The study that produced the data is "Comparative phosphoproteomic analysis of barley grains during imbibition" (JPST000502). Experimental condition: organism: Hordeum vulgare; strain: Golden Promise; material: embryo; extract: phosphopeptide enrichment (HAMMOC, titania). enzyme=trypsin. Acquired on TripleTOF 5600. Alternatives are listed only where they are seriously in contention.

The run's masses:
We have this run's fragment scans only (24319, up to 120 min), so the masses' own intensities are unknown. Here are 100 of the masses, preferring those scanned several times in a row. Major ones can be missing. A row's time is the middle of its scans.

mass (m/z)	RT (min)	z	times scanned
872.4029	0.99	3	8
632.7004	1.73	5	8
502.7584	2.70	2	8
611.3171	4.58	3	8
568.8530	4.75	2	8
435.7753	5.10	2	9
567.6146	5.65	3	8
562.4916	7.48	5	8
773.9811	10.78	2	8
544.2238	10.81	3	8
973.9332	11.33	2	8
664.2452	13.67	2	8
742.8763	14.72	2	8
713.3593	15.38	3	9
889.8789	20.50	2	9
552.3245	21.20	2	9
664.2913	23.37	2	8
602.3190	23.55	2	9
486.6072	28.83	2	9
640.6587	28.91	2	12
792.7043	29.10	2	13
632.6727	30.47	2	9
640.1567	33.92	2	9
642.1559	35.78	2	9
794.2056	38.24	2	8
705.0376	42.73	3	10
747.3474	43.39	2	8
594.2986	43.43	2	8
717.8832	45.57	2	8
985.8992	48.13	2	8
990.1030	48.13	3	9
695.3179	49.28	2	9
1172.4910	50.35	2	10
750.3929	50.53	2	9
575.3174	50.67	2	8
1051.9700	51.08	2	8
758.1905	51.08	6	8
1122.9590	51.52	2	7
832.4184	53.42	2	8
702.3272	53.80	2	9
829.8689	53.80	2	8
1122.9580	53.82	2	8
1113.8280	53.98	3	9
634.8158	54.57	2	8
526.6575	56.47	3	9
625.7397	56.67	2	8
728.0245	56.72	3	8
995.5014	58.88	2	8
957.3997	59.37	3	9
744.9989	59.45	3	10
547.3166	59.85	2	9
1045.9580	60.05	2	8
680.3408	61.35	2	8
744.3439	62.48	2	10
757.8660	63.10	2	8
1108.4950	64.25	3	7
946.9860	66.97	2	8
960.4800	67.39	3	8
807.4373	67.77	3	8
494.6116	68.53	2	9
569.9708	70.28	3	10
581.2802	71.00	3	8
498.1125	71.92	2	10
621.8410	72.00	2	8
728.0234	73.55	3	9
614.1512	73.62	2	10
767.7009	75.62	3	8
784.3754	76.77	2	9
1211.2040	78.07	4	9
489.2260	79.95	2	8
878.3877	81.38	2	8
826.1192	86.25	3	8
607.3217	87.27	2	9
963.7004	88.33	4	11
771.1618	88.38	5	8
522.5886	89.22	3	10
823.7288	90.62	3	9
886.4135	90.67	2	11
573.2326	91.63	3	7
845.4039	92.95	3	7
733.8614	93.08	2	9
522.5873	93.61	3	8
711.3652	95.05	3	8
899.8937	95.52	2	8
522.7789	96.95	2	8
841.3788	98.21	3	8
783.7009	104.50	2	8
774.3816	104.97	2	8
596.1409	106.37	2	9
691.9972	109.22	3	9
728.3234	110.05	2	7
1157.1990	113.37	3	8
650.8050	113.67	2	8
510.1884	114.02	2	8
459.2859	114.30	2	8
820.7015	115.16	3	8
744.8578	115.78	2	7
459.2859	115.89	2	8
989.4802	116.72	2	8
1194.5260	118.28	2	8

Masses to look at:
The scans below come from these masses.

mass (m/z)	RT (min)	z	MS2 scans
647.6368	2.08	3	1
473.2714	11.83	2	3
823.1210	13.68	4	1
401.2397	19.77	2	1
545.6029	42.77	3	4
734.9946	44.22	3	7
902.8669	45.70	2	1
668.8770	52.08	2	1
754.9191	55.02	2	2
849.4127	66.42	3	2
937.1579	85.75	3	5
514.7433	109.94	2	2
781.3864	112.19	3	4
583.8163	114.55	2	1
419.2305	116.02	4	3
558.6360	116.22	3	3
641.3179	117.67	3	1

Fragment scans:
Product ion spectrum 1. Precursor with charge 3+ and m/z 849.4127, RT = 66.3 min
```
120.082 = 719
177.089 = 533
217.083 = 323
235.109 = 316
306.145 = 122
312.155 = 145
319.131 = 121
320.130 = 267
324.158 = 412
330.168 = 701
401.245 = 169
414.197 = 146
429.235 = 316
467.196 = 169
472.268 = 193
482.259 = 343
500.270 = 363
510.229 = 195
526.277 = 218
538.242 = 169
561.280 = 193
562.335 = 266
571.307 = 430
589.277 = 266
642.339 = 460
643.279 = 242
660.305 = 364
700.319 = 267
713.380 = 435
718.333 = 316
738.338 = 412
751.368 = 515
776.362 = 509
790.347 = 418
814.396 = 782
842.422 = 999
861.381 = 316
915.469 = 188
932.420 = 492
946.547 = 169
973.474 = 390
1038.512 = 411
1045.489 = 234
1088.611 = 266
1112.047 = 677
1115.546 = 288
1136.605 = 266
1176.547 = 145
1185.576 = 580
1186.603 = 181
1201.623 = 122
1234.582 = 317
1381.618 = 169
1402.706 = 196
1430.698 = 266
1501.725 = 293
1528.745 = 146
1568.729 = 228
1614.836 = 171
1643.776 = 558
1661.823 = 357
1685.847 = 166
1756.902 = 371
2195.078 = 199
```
Potential peptides:
  SELVAAAAEPKS[+79.9663]PVALAAFDGFFSA: 99%
Explained peaks:
842.422: b9
120.082: Imm-F
330.168: b3
1112.047: b22²⁺
1185.576: b23²⁺
177.089: y2
751.368: b15²⁺
932.420: y9
642.339: b7
713.380: b8
571.307: b6
790.347: y7
324.158: y3
1038.512: b21²⁺
1756.902: b18
500.270: b5
482.259: b5-H2O
217.083: b2
1234.582: b12
235.109: internal FS
429.235: b4
861.381: y8
1501.725: b15
1430.698: b14
589.277: internal PKS[+79.9663]PV
1136.605: b12-H3PO4
643.279: y6
1045.489: y10
1402.706: a14
510.229: y5-H2O
1614.836: b16
467.196: internal FDGF
1685.847: b17
312.155: b3-H2O
1176.547: b23-H2O²⁺
306.145: y3-H2O

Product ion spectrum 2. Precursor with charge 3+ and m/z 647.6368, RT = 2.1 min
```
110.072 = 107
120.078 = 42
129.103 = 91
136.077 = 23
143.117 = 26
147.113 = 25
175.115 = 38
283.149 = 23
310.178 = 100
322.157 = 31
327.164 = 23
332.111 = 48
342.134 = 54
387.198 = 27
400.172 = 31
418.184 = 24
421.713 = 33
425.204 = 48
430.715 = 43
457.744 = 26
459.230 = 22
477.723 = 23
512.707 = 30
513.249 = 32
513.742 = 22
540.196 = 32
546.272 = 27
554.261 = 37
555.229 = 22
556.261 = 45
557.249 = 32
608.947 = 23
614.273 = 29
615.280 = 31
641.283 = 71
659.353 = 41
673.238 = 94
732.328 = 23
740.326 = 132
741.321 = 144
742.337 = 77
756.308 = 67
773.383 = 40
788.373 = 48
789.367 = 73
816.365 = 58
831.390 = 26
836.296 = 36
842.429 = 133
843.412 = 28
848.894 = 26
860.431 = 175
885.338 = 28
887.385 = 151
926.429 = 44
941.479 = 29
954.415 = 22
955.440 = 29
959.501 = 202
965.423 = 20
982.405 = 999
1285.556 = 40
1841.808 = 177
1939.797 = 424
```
Potential peptides:
  KLGC[+57.0215]SINSVPEDSEDYK: 99%
Explained peaks:
982.405: y8
959.501: b9
860.431: b8
842.429: b8-H2O
310.178: y2
673.238: internal PEDSED
129.103: y1-H2O
641.283: y5
756.308: y6
816.365: b15²⁺
332.111: internal EDS
425.204: y3
430.715: b8²⁺
659.353: b6
773.383: b7
421.713: b8-H2O²⁺
941.479: b9-H2O
843.412: b8-NH3
885.338: y7
387.198: b7²⁺
546.272: b5
147.113: y1
136.077: Imm-Y
459.230: b4

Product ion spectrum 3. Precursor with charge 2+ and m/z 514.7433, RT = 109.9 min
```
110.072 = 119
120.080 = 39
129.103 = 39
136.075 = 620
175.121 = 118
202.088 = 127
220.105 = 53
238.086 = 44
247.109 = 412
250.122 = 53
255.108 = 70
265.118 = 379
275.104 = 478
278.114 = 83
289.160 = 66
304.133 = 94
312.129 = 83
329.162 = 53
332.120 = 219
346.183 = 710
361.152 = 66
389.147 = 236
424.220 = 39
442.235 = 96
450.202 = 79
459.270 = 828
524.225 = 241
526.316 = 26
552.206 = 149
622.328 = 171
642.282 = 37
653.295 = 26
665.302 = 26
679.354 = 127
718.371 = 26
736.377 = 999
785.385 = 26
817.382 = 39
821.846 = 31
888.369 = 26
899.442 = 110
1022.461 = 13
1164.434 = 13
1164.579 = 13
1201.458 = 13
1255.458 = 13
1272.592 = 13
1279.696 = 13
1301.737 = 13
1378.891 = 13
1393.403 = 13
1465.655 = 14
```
Potential peptides:
  EYGGYLGNR: 99%
Explained peaks:
736.377: y7
459.270: y4
346.183: y3
136.075: Imm-Y
275.104: b2-H2O
265.118: a2
389.147: b4-H2O
332.120: b3-H2O
622.328: y5
552.206: b5-H2O
679.354: y6
175.121: y1
899.442: y8
442.235: y4-NH3
278.114: internal YGG
289.160: y2
329.162: y3-NH3
665.302: b6-H2O

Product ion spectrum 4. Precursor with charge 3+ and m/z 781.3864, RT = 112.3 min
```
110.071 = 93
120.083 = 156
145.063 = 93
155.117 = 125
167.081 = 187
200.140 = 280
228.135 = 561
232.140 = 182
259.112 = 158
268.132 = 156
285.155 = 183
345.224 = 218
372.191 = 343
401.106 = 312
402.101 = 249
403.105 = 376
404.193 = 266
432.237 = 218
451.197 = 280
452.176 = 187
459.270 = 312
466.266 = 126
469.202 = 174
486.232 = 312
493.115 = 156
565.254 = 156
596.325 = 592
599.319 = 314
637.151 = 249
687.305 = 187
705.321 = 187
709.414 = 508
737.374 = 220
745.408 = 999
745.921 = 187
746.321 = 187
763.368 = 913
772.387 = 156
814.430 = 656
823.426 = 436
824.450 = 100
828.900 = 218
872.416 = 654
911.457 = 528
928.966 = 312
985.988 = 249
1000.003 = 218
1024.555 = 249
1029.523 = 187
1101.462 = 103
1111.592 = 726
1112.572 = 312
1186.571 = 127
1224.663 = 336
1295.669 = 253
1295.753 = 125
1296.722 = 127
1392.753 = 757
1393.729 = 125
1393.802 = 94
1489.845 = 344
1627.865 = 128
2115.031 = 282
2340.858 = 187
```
Potential peptides:
  NLGSNISS[+79.9663]PPALSLSDLHNLGR: 95%
Explained peaks:
745.408: y14²⁺
1392.753: y13
1111.592: y10
872.416: y16²⁺
596.325: y5
228.135: b2
911.457: y8
709.414: y6
823.426: y16-H3PO4²⁺
372.191: b4
1224.663: y11
599.319: b6
459.270: y4
486.232: b5
928.966: y17²⁺
2115.031: y20
200.140: a2
985.988: y18²⁺
1024.555: y9
828.900: y15²⁺
345.224: y3
1029.523: y19²⁺
285.155: b3
232.140: y2
469.202: b5-NH3
268.132: b3-NH3
466.266: internal PPALS
1101.462: b11-NH3
824.450: y7
110.071: Imm-H

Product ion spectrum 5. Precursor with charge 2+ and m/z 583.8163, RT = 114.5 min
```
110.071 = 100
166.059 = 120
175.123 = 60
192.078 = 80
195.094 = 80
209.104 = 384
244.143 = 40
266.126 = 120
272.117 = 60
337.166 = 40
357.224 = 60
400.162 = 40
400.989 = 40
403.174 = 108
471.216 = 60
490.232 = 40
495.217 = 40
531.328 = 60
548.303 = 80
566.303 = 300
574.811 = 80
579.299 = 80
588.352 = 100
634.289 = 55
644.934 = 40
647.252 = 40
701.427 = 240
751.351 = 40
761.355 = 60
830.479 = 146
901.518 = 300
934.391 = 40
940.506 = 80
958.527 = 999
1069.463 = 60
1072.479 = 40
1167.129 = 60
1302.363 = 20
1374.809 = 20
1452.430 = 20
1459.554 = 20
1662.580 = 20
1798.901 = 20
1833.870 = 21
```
Potential peptides:
  AHGAELGGVLSR: 99%
Explained peaks:
958.527: y10
209.104: b2
901.518: y9
701.427: y7
830.479: y8
266.126: b3
110.071: Imm-H
588.352: y6
548.303: y11²⁺
574.811: parent-H2O²⁺
579.299: b6
940.506: y10-H2O
175.123: y1
357.224: y3-H2O
531.328: y5
244.143: y2-H2O
337.166: b4

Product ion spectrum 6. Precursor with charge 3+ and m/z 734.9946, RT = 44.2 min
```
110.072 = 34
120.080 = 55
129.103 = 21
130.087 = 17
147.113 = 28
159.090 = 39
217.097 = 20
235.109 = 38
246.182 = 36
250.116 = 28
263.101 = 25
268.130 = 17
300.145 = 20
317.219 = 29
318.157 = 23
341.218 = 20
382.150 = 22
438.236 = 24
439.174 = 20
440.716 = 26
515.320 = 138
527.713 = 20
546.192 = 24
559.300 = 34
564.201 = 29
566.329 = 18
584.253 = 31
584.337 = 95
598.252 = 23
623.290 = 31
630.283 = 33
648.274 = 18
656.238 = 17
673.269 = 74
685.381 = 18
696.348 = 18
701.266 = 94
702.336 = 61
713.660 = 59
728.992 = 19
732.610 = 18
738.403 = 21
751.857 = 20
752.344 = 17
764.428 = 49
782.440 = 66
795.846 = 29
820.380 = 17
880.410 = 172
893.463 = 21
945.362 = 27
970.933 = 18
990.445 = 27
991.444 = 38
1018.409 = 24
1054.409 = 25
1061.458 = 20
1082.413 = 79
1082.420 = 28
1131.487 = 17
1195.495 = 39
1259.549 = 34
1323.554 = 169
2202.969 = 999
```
Potential peptides:
  FDWDHPM[+15.9949]HLQPTS[+79.9663]PTAVK: 98%
Explained peaks:
2202.969: parent
880.410: y8
1323.554: b10
515.320: y5
584.337: y6-H3PO4
701.266: b5
1082.413: b8
673.269: a5
782.440: y8-H3PO4
702.336: parent-H3PO4³⁺
713.660: parent-CH4SO³⁺
120.080: Imm-F
159.090: Imm-W
1195.495: b9
991.444: y9-NH3
235.109: a2
246.182: y2
1259.549: b10-CH4SO
110.072: Imm-H
795.846: b13-H3PO4²⁺
564.201: b4
317.219: y3
147.113: y1
945.362: b7
440.716: y8²⁺
263.101: b2
1018.409: b8-CH4SO
546.192: b4-H2O
598.252: b9²⁺
129.103: y1-H2O
439.174: internal WDH
751.857: y13²⁺
728.992: parent-H2O³⁺
970.933: y16²⁺
685.381: y7-H3PO4
820.380: y14²⁺
130.087: y1-NH3

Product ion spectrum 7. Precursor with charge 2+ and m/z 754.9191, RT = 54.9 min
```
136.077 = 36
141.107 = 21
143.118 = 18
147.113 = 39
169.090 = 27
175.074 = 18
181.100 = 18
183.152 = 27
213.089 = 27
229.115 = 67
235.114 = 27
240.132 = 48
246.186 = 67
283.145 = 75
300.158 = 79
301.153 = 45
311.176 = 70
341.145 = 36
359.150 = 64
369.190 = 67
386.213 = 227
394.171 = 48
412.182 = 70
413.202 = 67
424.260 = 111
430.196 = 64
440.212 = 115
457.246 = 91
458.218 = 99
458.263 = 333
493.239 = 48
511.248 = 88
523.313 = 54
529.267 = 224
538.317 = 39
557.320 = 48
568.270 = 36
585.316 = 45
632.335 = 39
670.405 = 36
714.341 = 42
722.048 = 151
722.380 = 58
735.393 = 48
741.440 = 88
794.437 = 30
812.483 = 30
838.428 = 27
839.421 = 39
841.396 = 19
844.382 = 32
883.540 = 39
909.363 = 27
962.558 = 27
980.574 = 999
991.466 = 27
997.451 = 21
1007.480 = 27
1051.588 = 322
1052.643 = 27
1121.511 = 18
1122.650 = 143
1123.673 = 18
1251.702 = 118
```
Potential peptides:
  SAVEAAPAAALVPDVK: 99%
Explained peaks:
980.574: y10
458.263: y4
1051.588: b12
529.267: b6
1122.650: y12
1251.702: y13
440.212: b5-H2O
458.218: b5
511.248: b6-H2O
741.440: y7
246.186: y2
240.132: b3-H2O
557.320: y5
147.113: y1
839.421: b10
883.540: y9
670.405: y6
812.483: y8
213.089: internal PD
962.558: y10-H2O

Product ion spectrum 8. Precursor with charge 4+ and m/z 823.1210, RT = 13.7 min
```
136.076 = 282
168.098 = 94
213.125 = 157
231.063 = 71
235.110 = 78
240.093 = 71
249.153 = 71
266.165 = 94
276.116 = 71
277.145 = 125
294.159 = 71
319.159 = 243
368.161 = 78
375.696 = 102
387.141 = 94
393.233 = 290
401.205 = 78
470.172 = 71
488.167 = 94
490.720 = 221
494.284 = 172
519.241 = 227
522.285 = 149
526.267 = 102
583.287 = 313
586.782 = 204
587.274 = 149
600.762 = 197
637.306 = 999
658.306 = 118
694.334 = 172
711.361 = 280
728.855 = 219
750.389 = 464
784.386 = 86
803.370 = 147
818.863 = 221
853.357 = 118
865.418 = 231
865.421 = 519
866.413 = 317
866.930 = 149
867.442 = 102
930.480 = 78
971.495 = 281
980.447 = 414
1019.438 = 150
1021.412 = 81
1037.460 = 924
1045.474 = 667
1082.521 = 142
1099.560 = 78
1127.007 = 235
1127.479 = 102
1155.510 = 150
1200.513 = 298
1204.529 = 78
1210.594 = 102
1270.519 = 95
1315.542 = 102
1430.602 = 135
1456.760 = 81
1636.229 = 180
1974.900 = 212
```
Potential peptides:
  RHVEDIDDGYDDQM[+15.9949]QTQQQFLQGNQHK: 99%
Explained peaks:
637.306: b5
1037.460: b9
1045.474: y17²⁺
750.389: b6
980.447: b8
866.413: y14²⁺
583.287: y5
1200.513: b10
393.233: b3
136.076: Imm-Y
971.495: y8
711.361: y6
319.159: b5²⁺
1127.007: y18²⁺
865.418: b7
519.241: b9²⁺
490.720: b8²⁺
818.863: parent-NH3⁴⁺
728.855: y12²⁺
1974.900: y16
600.762: b10²⁺
494.284: a4
694.334: y6-NH3
1019.438: b9-H2O
1155.510: y19²⁺
522.285: b4
1082.521: y9-NH3
1430.602: b12
277.145: b2-NH3
853.357: b14²⁺
1315.542: b11
375.696: b6²⁺
526.267: y4
1210.594: y10-NH3
1270.519: y21²⁺
784.386: y13-NH3²⁺
1099.560: y9
1204.529: y20-NH3²⁺

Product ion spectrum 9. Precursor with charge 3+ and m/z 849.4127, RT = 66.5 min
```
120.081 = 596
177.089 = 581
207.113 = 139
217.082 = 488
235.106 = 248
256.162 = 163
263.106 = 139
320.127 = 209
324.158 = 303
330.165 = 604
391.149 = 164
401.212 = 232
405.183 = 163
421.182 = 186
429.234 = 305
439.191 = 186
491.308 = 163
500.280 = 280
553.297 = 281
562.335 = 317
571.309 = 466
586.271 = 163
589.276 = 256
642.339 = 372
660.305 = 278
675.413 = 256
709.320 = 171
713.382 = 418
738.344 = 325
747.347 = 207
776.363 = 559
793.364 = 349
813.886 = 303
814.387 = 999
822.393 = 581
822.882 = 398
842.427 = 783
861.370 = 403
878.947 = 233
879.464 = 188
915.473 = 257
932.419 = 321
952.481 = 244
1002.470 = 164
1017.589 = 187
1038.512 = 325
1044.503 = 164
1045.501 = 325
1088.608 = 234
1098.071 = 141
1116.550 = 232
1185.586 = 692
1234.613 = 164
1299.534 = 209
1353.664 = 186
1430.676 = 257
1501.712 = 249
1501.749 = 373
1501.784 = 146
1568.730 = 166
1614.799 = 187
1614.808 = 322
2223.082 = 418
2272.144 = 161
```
Same precursor as scan 1 and at about the same time. The peaks in common include scan 1's b16, b21²⁺, b23²⁺, y2, y3, y8, y9 and y10.
Potential peptides:
  SELVAAAAEPKS[+79.9663]PVALAAFDGFFSA: 99%
Explained peaks:
842.427: b9
1185.586: b23²⁺
330.165: b3
120.081: Imm-F
177.089: y2
217.082: b2
571.309: b6
713.382: b8
2223.082: b22
861.370: y8
642.339: b7
1038.512: b21²⁺
1045.501: y10
1614.808: b16
932.419: y9
429.234: b4
324.158: y3
553.297: b6-H2O
500.280: b5
1430.676: b14
589.276: internal PKS[+79.9663]PV
1501.712: b15
235.106: internal FS
952.481: b19²⁺
878.947: b18²⁺
1116.550: y11
320.127: internal FDG
2272.144: b23-H3PO4
207.113: internal FS-CO

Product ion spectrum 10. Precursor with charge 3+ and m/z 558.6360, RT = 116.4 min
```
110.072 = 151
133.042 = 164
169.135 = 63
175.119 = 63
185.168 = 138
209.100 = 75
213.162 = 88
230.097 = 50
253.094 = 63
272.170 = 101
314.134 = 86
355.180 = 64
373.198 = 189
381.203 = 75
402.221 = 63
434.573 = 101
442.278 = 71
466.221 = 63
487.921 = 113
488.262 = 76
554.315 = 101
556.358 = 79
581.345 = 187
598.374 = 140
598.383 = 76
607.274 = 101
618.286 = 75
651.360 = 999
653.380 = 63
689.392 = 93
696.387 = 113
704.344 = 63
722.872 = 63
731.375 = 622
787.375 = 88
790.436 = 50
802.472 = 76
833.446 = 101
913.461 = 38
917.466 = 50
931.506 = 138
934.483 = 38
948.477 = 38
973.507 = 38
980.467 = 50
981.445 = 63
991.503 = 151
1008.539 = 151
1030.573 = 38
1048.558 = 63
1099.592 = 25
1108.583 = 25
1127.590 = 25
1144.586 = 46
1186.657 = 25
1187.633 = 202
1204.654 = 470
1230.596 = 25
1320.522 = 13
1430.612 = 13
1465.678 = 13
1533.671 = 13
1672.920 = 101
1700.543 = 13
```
Potential peptides:
  LVC[+57.0215]PPVSAHDGRLPR: 99%
Explained peaks:
651.360: y12²⁺
731.375: y13²⁺
1204.654: y11
1187.633: y11-NH3
581.345: y5-NH3
133.042: Imm-C(cam)
110.072: Imm-H
991.503: y9-NH3
1008.539: y9
598.374: y5
185.168: a2
487.921: y13³⁺
696.387: y6-NH3
833.446: y7-NH3
272.170: y2
434.573: y12³⁺
554.315: y10²⁺
213.162: b2
355.180: b3-H2O
253.094: internal HD
175.119: y1
722.872: y13-NH3²⁺
1186.657: y11-H2O

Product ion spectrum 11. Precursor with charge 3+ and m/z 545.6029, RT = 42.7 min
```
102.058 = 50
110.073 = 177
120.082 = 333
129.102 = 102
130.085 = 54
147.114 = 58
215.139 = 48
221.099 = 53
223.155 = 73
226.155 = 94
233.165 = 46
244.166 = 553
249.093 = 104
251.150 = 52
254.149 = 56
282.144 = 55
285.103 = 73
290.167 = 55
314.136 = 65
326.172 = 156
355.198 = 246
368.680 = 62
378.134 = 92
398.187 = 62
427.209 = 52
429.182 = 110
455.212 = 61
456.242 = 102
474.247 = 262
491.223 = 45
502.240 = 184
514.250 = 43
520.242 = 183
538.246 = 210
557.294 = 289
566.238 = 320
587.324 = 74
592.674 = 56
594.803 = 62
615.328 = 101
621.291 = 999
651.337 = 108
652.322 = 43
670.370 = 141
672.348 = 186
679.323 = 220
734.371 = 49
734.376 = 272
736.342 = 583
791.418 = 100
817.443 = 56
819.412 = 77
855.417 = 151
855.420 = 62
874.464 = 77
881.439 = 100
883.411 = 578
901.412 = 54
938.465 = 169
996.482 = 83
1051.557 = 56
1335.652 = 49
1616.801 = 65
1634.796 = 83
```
Potential peptides:
  EGLM[+15.9949]HIGFITM[+15.9949]EPK: 99%
Explained peaks:
621.291: y5
736.342: b7-H2O
883.411: b8-H2O
244.166: y2
120.082: Imm-F
566.238: b5-H2O
557.294: y5-CH4SO
734.376: y6
355.198: y3-H2O
679.323: b6-H2O
502.240: y4-H2O
520.242: y4
110.073: Imm-H
938.465: y8
429.182: b4-H2O
129.102: y1-H2O
456.242: y4-CH4SO
881.439: y7
226.155: y2-H2O
378.134: internal TM[+15.9949]E
996.482: b9-H2O
1634.796: parent
874.464: y8-CH4SO
285.103: internal M[+15.9949]H
223.155: internal HI-CO
398.187: internal LM[+15.9949]H
594.803: y10²⁺
368.680: b7-H2O²⁺
147.114: y1
817.443: y7-CH4SO
1051.557: y9
282.144: b3-H2O
130.085: y1-NH3
901.412: b8
251.150: internal HI
1335.652: y11
215.139: internal IT

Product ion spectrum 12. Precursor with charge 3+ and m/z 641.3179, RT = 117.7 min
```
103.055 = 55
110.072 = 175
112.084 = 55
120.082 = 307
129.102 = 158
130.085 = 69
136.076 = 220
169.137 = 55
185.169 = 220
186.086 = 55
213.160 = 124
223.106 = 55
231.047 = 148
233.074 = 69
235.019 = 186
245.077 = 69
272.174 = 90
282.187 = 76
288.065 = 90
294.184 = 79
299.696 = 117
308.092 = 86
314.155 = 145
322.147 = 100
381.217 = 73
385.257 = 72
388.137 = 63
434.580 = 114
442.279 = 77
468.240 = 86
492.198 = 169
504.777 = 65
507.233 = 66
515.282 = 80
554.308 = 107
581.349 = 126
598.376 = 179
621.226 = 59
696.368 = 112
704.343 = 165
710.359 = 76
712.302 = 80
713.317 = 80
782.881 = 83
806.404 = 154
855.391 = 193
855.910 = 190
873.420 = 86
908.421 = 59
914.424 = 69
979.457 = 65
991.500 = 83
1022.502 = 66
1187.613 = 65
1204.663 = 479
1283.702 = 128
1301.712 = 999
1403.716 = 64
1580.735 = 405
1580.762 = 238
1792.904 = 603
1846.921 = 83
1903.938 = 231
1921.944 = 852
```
Relative to scan 10, this peptide measures about 248.05 Da heavier. Recurring here: that scan's b2, y2, y5, y10²⁺ and y11. Moved by the same mass, divided by the ion's charge: scan 10's y13²⁺ to 855.391.
Potential peptides:
  LVC[+305.0682]PPVSAHDGRLPR: 90%
Explained peaks:
1301.712: y12
1921.944: parent
1204.663: y11
185.169: a2
855.391: y13²⁺
598.376: y5
110.072: Imm-H
1283.702: y12-H2O
581.349: y5-NH3
213.160: b2
299.696: y5²⁺
696.368: y6-NH3
554.308: y10²⁺
272.174: y2
991.500: y9-NH3
294.184: internal PPV
381.217: internal PPVS
385.257: y3
914.424: b6
504.777: y9²⁺
1187.613: y11-NH3
621.226: b3

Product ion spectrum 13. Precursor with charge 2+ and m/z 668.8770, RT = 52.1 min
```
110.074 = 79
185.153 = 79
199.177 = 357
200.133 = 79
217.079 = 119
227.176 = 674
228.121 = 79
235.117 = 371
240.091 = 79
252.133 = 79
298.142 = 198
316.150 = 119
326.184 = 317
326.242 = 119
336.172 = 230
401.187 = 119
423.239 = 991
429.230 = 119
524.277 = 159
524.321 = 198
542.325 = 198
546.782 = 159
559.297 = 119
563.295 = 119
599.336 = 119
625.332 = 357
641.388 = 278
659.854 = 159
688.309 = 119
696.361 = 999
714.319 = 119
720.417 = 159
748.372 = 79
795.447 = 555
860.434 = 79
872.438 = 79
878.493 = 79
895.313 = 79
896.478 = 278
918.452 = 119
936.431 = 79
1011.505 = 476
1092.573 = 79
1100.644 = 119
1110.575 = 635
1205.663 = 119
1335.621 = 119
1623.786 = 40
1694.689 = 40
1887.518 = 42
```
Potential peptides:
  ILVDTVATTPHIG: 99%
Explained peaks:
696.361: y7
423.239: y4
227.176: b2
1110.575: y11
795.447: y8
1011.505: y10
235.117: internal PH
199.177: a2
625.332: y6
326.184: y3
641.388: b6
896.478: y9
298.142: internal VDT-H2O
542.325: b5
524.277: y5
546.782: y11-H2O²⁺
316.150: internal VDT
326.242: b3
1205.663: y12-H2O
110.074: Imm-H
1092.573: y11-H2O

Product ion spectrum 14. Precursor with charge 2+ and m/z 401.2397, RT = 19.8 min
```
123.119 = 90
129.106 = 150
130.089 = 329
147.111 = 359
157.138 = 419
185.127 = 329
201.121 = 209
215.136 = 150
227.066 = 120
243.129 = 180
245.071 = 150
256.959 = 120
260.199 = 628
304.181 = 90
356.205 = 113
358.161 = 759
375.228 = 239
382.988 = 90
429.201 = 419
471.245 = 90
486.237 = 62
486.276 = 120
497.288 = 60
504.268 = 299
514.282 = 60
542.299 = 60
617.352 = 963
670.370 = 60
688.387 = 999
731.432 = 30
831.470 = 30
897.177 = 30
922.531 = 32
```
Potential peptides:
  LALEDIK: 99%
Explained peaks:
688.387: y6
617.352: y5
358.161: internal LED
260.199: y2
429.201: internal ALED
147.111: y1
130.089: y1-NH3
185.127: b2
504.268: y4
375.228: y3
471.245: internal LEDI
670.370: y6-H2O

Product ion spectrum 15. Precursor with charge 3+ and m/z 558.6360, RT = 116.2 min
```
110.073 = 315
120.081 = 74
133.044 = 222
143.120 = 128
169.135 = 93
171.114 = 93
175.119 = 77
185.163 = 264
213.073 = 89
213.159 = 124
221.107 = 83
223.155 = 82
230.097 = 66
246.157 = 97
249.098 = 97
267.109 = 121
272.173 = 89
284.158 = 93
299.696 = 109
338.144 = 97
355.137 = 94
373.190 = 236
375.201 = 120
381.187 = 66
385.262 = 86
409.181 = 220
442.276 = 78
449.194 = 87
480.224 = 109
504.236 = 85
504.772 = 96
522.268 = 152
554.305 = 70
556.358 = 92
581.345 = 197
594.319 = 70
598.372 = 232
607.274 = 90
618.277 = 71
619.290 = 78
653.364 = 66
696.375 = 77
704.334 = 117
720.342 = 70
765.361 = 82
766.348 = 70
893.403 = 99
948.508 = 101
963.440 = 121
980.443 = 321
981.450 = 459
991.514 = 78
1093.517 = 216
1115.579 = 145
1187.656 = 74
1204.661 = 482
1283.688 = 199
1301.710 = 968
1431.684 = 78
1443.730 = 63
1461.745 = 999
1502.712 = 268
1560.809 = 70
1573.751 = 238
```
Same precursor as scan 10 and at about the same time. Recurring here: scan 10's b2, y1, y2, y5, y10²⁺ and y11.
Potential peptides:
  LVC[+57.0215]PPVSAHDGRLPR: 99%
Explained peaks:
1461.745: y13
1301.710: y12
1204.661: y11
110.073: Imm-H
185.163: a2
373.190: b3
598.372: y5
133.044: Imm-C(cam)
1283.688: y12-H2O
581.345: y5-NH3
213.159: b2
299.696: y5²⁺
504.772: y9²⁺
272.173: y2
385.262: y3
991.514: y9-NH3
175.119: y1
696.375: y6-NH3
554.305: y10²⁺
594.319: y11-NH3²⁺
1560.809: y14
1443.730: y13-H2O

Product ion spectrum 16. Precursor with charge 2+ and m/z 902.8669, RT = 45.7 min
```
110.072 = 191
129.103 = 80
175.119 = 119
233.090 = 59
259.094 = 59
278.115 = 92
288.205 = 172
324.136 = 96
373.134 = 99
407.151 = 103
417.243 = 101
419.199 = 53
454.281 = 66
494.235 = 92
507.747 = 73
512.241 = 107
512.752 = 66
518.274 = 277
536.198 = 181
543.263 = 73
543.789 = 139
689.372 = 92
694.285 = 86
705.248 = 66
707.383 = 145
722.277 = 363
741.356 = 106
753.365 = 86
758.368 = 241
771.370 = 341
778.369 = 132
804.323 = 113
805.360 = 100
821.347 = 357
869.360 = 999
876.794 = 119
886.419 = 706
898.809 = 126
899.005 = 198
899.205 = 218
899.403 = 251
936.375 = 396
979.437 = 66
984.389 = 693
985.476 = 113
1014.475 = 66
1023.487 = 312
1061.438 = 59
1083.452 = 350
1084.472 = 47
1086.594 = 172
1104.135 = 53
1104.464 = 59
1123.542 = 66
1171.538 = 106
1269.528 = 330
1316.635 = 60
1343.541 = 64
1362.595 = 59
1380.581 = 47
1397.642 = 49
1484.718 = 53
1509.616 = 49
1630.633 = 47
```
Potential peptides:
  YNEEWVDPSS[+79.9663]PM[+15.9949]VR: 80%
  YNEEWVDPS[+79.9663]SPM[+15.9949]VR: 20%
Explained peaks, taking the likeliest candidate:
869.360: y7
886.419: y8-H3PO4
984.389: y8
936.375: b7
722.277: b5
821.347: b6
1083.452: y9
1269.528: y10
518.274: y4
536.198: b4
175.119: y1
804.323: b6-NH3
985.476: y9-H3PO4
407.151: b3
805.360: y7-CH4SO
373.134: internal NEE
278.115: b2
694.285: a5
705.248: b5-NH3
259.094: internal EE
1509.616: y12-H2O
1630.633: b13
1380.581: y11-H2O

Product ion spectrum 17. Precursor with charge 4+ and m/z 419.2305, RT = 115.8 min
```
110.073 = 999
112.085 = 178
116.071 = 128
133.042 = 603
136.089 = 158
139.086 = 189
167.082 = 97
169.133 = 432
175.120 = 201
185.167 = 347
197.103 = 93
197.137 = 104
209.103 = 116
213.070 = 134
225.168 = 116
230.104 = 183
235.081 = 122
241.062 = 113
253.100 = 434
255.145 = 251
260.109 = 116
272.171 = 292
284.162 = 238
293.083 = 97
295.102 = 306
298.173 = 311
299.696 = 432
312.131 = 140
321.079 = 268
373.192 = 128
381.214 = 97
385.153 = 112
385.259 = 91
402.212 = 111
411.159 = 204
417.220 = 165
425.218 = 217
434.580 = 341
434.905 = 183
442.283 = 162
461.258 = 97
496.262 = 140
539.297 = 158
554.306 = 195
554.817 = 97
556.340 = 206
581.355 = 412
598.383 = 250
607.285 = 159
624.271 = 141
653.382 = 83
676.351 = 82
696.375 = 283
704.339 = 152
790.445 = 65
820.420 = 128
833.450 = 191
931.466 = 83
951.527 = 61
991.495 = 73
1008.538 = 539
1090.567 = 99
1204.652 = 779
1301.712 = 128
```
Same neutral mass as scan 10, in a different charge state. The peaks in common include that scan's y1, y2, y5, y9, y10²⁺, y11 and y12³⁺.
Potential peptides:
  LVC[+57.0215]PPVSAHDGRLPR: 90%
Explained peaks:
110.073: Imm-H
1204.652: y11
133.042: Imm-C(cam)
1008.538: y9
299.696: y5²⁺
581.355: y5-NH3
185.167: a2
434.580: y12³⁺
272.171: y2
696.375: y6-NH3
255.145: y2-NH3
598.383: y5
284.162: y7³⁺
175.120: y1
554.306: y10²⁺
833.450: y7-NH3
417.220: y7-NH3²⁺
607.285: internal PVSAHD
496.262: y9-NH3²⁺
373.192: b3
1301.712: y12
209.103: internal AH
260.109: internal VC[+57.0215]
381.214: internal PPVS
461.258: y8²⁺
385.259: y3

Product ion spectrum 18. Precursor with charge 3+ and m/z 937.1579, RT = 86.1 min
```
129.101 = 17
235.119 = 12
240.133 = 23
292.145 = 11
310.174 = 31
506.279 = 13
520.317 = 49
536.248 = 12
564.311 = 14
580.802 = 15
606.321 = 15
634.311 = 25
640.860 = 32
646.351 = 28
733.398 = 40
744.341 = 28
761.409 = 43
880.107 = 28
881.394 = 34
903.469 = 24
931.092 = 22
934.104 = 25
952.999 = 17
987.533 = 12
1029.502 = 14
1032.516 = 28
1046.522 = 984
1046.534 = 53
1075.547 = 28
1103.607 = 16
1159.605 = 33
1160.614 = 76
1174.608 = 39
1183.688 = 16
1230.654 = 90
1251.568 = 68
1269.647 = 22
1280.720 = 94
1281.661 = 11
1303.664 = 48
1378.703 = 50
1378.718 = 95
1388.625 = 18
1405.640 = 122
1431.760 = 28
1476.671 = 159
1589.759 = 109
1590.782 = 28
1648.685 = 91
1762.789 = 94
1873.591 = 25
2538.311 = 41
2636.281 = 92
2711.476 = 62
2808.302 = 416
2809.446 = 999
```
Potential peptides:
  SAIPHGAVGDGIVEKPPVIIDGS[+79.9663]PIYK: 90%
Explained peaks:
2809.446: parent
1280.720: y12-H3PO4
1378.703: y12
520.317: y4
1303.664: b14
2538.311: y24
733.398: b8
1174.608: b13
640.860: y12-H3PO4²⁺
310.174: y2
1075.547: b12
646.351: y6-H3PO4
744.341: y6
1431.760: b15
1269.647: y24²⁺
129.101: y1-H2O
952.999: y17²⁺
1183.688: y11-H3PO4
1103.607: y22-H3PO4²⁺
506.279: b5
987.533: y9-H3PO4
1281.661: y11

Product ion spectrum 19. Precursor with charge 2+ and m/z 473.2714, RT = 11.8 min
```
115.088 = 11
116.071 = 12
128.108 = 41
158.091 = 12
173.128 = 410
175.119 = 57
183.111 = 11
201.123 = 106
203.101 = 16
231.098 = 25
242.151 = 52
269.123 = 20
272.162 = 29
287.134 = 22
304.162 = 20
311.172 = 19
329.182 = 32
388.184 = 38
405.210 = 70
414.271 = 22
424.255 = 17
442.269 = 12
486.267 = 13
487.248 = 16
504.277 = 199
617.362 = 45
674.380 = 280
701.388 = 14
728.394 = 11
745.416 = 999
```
Potential peptides:
  SIAGIVTER: 99%
Explained peaks:
745.416: y7
173.128: a2
674.380: y6
504.277: y4
201.123: b2
405.210: y3
175.119: y1
242.151: internal IAG
617.362: y5
388.184: y3-NH3
329.182: b4
272.162: b3
231.098: internal TE
287.134: y2-NH3
414.271: a5
304.162: y2
311.172: b4-H2O
424.255: b5-H2O
487.248: y4-NH3
203.101: internal TE-CO
486.267: y4-H2O
158.091: y1-NH3
442.269: b5
183.111: b2-H2O
728.394: y7-NH3

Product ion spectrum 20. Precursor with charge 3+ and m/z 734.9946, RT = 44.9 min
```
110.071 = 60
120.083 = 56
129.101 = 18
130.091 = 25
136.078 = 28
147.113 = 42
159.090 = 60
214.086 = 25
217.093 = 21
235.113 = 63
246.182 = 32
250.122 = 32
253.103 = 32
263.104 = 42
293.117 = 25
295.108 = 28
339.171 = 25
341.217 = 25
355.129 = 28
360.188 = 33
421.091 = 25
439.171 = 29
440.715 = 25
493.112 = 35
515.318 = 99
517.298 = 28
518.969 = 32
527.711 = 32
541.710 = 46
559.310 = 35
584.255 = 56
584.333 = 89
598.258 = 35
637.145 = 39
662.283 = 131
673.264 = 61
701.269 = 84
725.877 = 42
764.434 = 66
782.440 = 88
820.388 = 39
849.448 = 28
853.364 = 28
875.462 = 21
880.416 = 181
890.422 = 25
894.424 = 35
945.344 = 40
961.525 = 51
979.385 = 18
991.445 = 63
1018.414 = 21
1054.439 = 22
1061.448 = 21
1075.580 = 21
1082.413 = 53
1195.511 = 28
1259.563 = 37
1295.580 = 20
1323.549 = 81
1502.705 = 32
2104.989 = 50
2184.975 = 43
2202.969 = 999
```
Same precursor as scan 6. The peaks in common include that scan's b9²⁺, b10, y1, y2, y5, y8, y8²⁺ and y14²⁺.
Potential peptides:
  FDWDHPM[+15.9949]HLQPTS[+79.9663]PTAVK: 95%
Explained peaks:
2202.969: parent
880.416: y8
662.283: b10²⁺
515.318: y5
584.333: y6-H3PO4
782.440: y8-H3PO4
701.269: b5
1323.549: b10
991.445: y9-NH3
159.090: Imm-W
110.071: Imm-H
120.083: Imm-F
1082.413: b8
541.710: b8²⁺
147.113: y1
263.104: b2
945.344: b7
820.388: y14²⁺
1259.563: b10-CH4SO
598.258: b9²⁺
1502.705: y13
246.182: y2
439.171: internal WDH
1195.511: b9
440.715: y8²⁺
1018.414: b8-CH4SO
129.101: y1-H2O

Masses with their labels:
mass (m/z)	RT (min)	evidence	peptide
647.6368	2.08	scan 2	KLGC[+57.0215]SINSVPEDSEDYK
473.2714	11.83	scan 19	SIAGIVTER
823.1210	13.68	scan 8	RHVEDIDDGYDDQM[+15.9949]QTQQQFLQGNQHK
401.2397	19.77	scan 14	LALEDIK
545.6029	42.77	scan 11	EGLM[+15.9949]HIGFITM[+15.9949]EPK
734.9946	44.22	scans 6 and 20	FDWDHPM[+15.9949]HLQPTS[+79.9663]PTAVK
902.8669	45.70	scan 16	YNEEWVDPSS[+79.9663]PM[+15.9949]VR (site uncertain)
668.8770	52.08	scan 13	ILVDTVATTPHIG
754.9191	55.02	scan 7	SAVEAAPAAALVPDVK
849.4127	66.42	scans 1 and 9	SELVAAAAEPKS[+79.9663]PVALAAFDGFFSA
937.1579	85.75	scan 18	SAIPHGAVGDGIVEKPPVIIDGS[+79.9663]PIYK
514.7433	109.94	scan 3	EYGGYLGNR
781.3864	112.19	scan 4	NLGSNISS[+79.9663]PPALSLSDLHNLGR
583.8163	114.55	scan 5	AHGAELGGVLSR
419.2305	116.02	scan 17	LVC[+57.0215]PPVSAHDGRLPR
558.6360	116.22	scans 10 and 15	LVC[+57.0215]PPVSAHDGRLPR
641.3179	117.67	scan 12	LVC[+305.0682]PPVSAHDGRLPR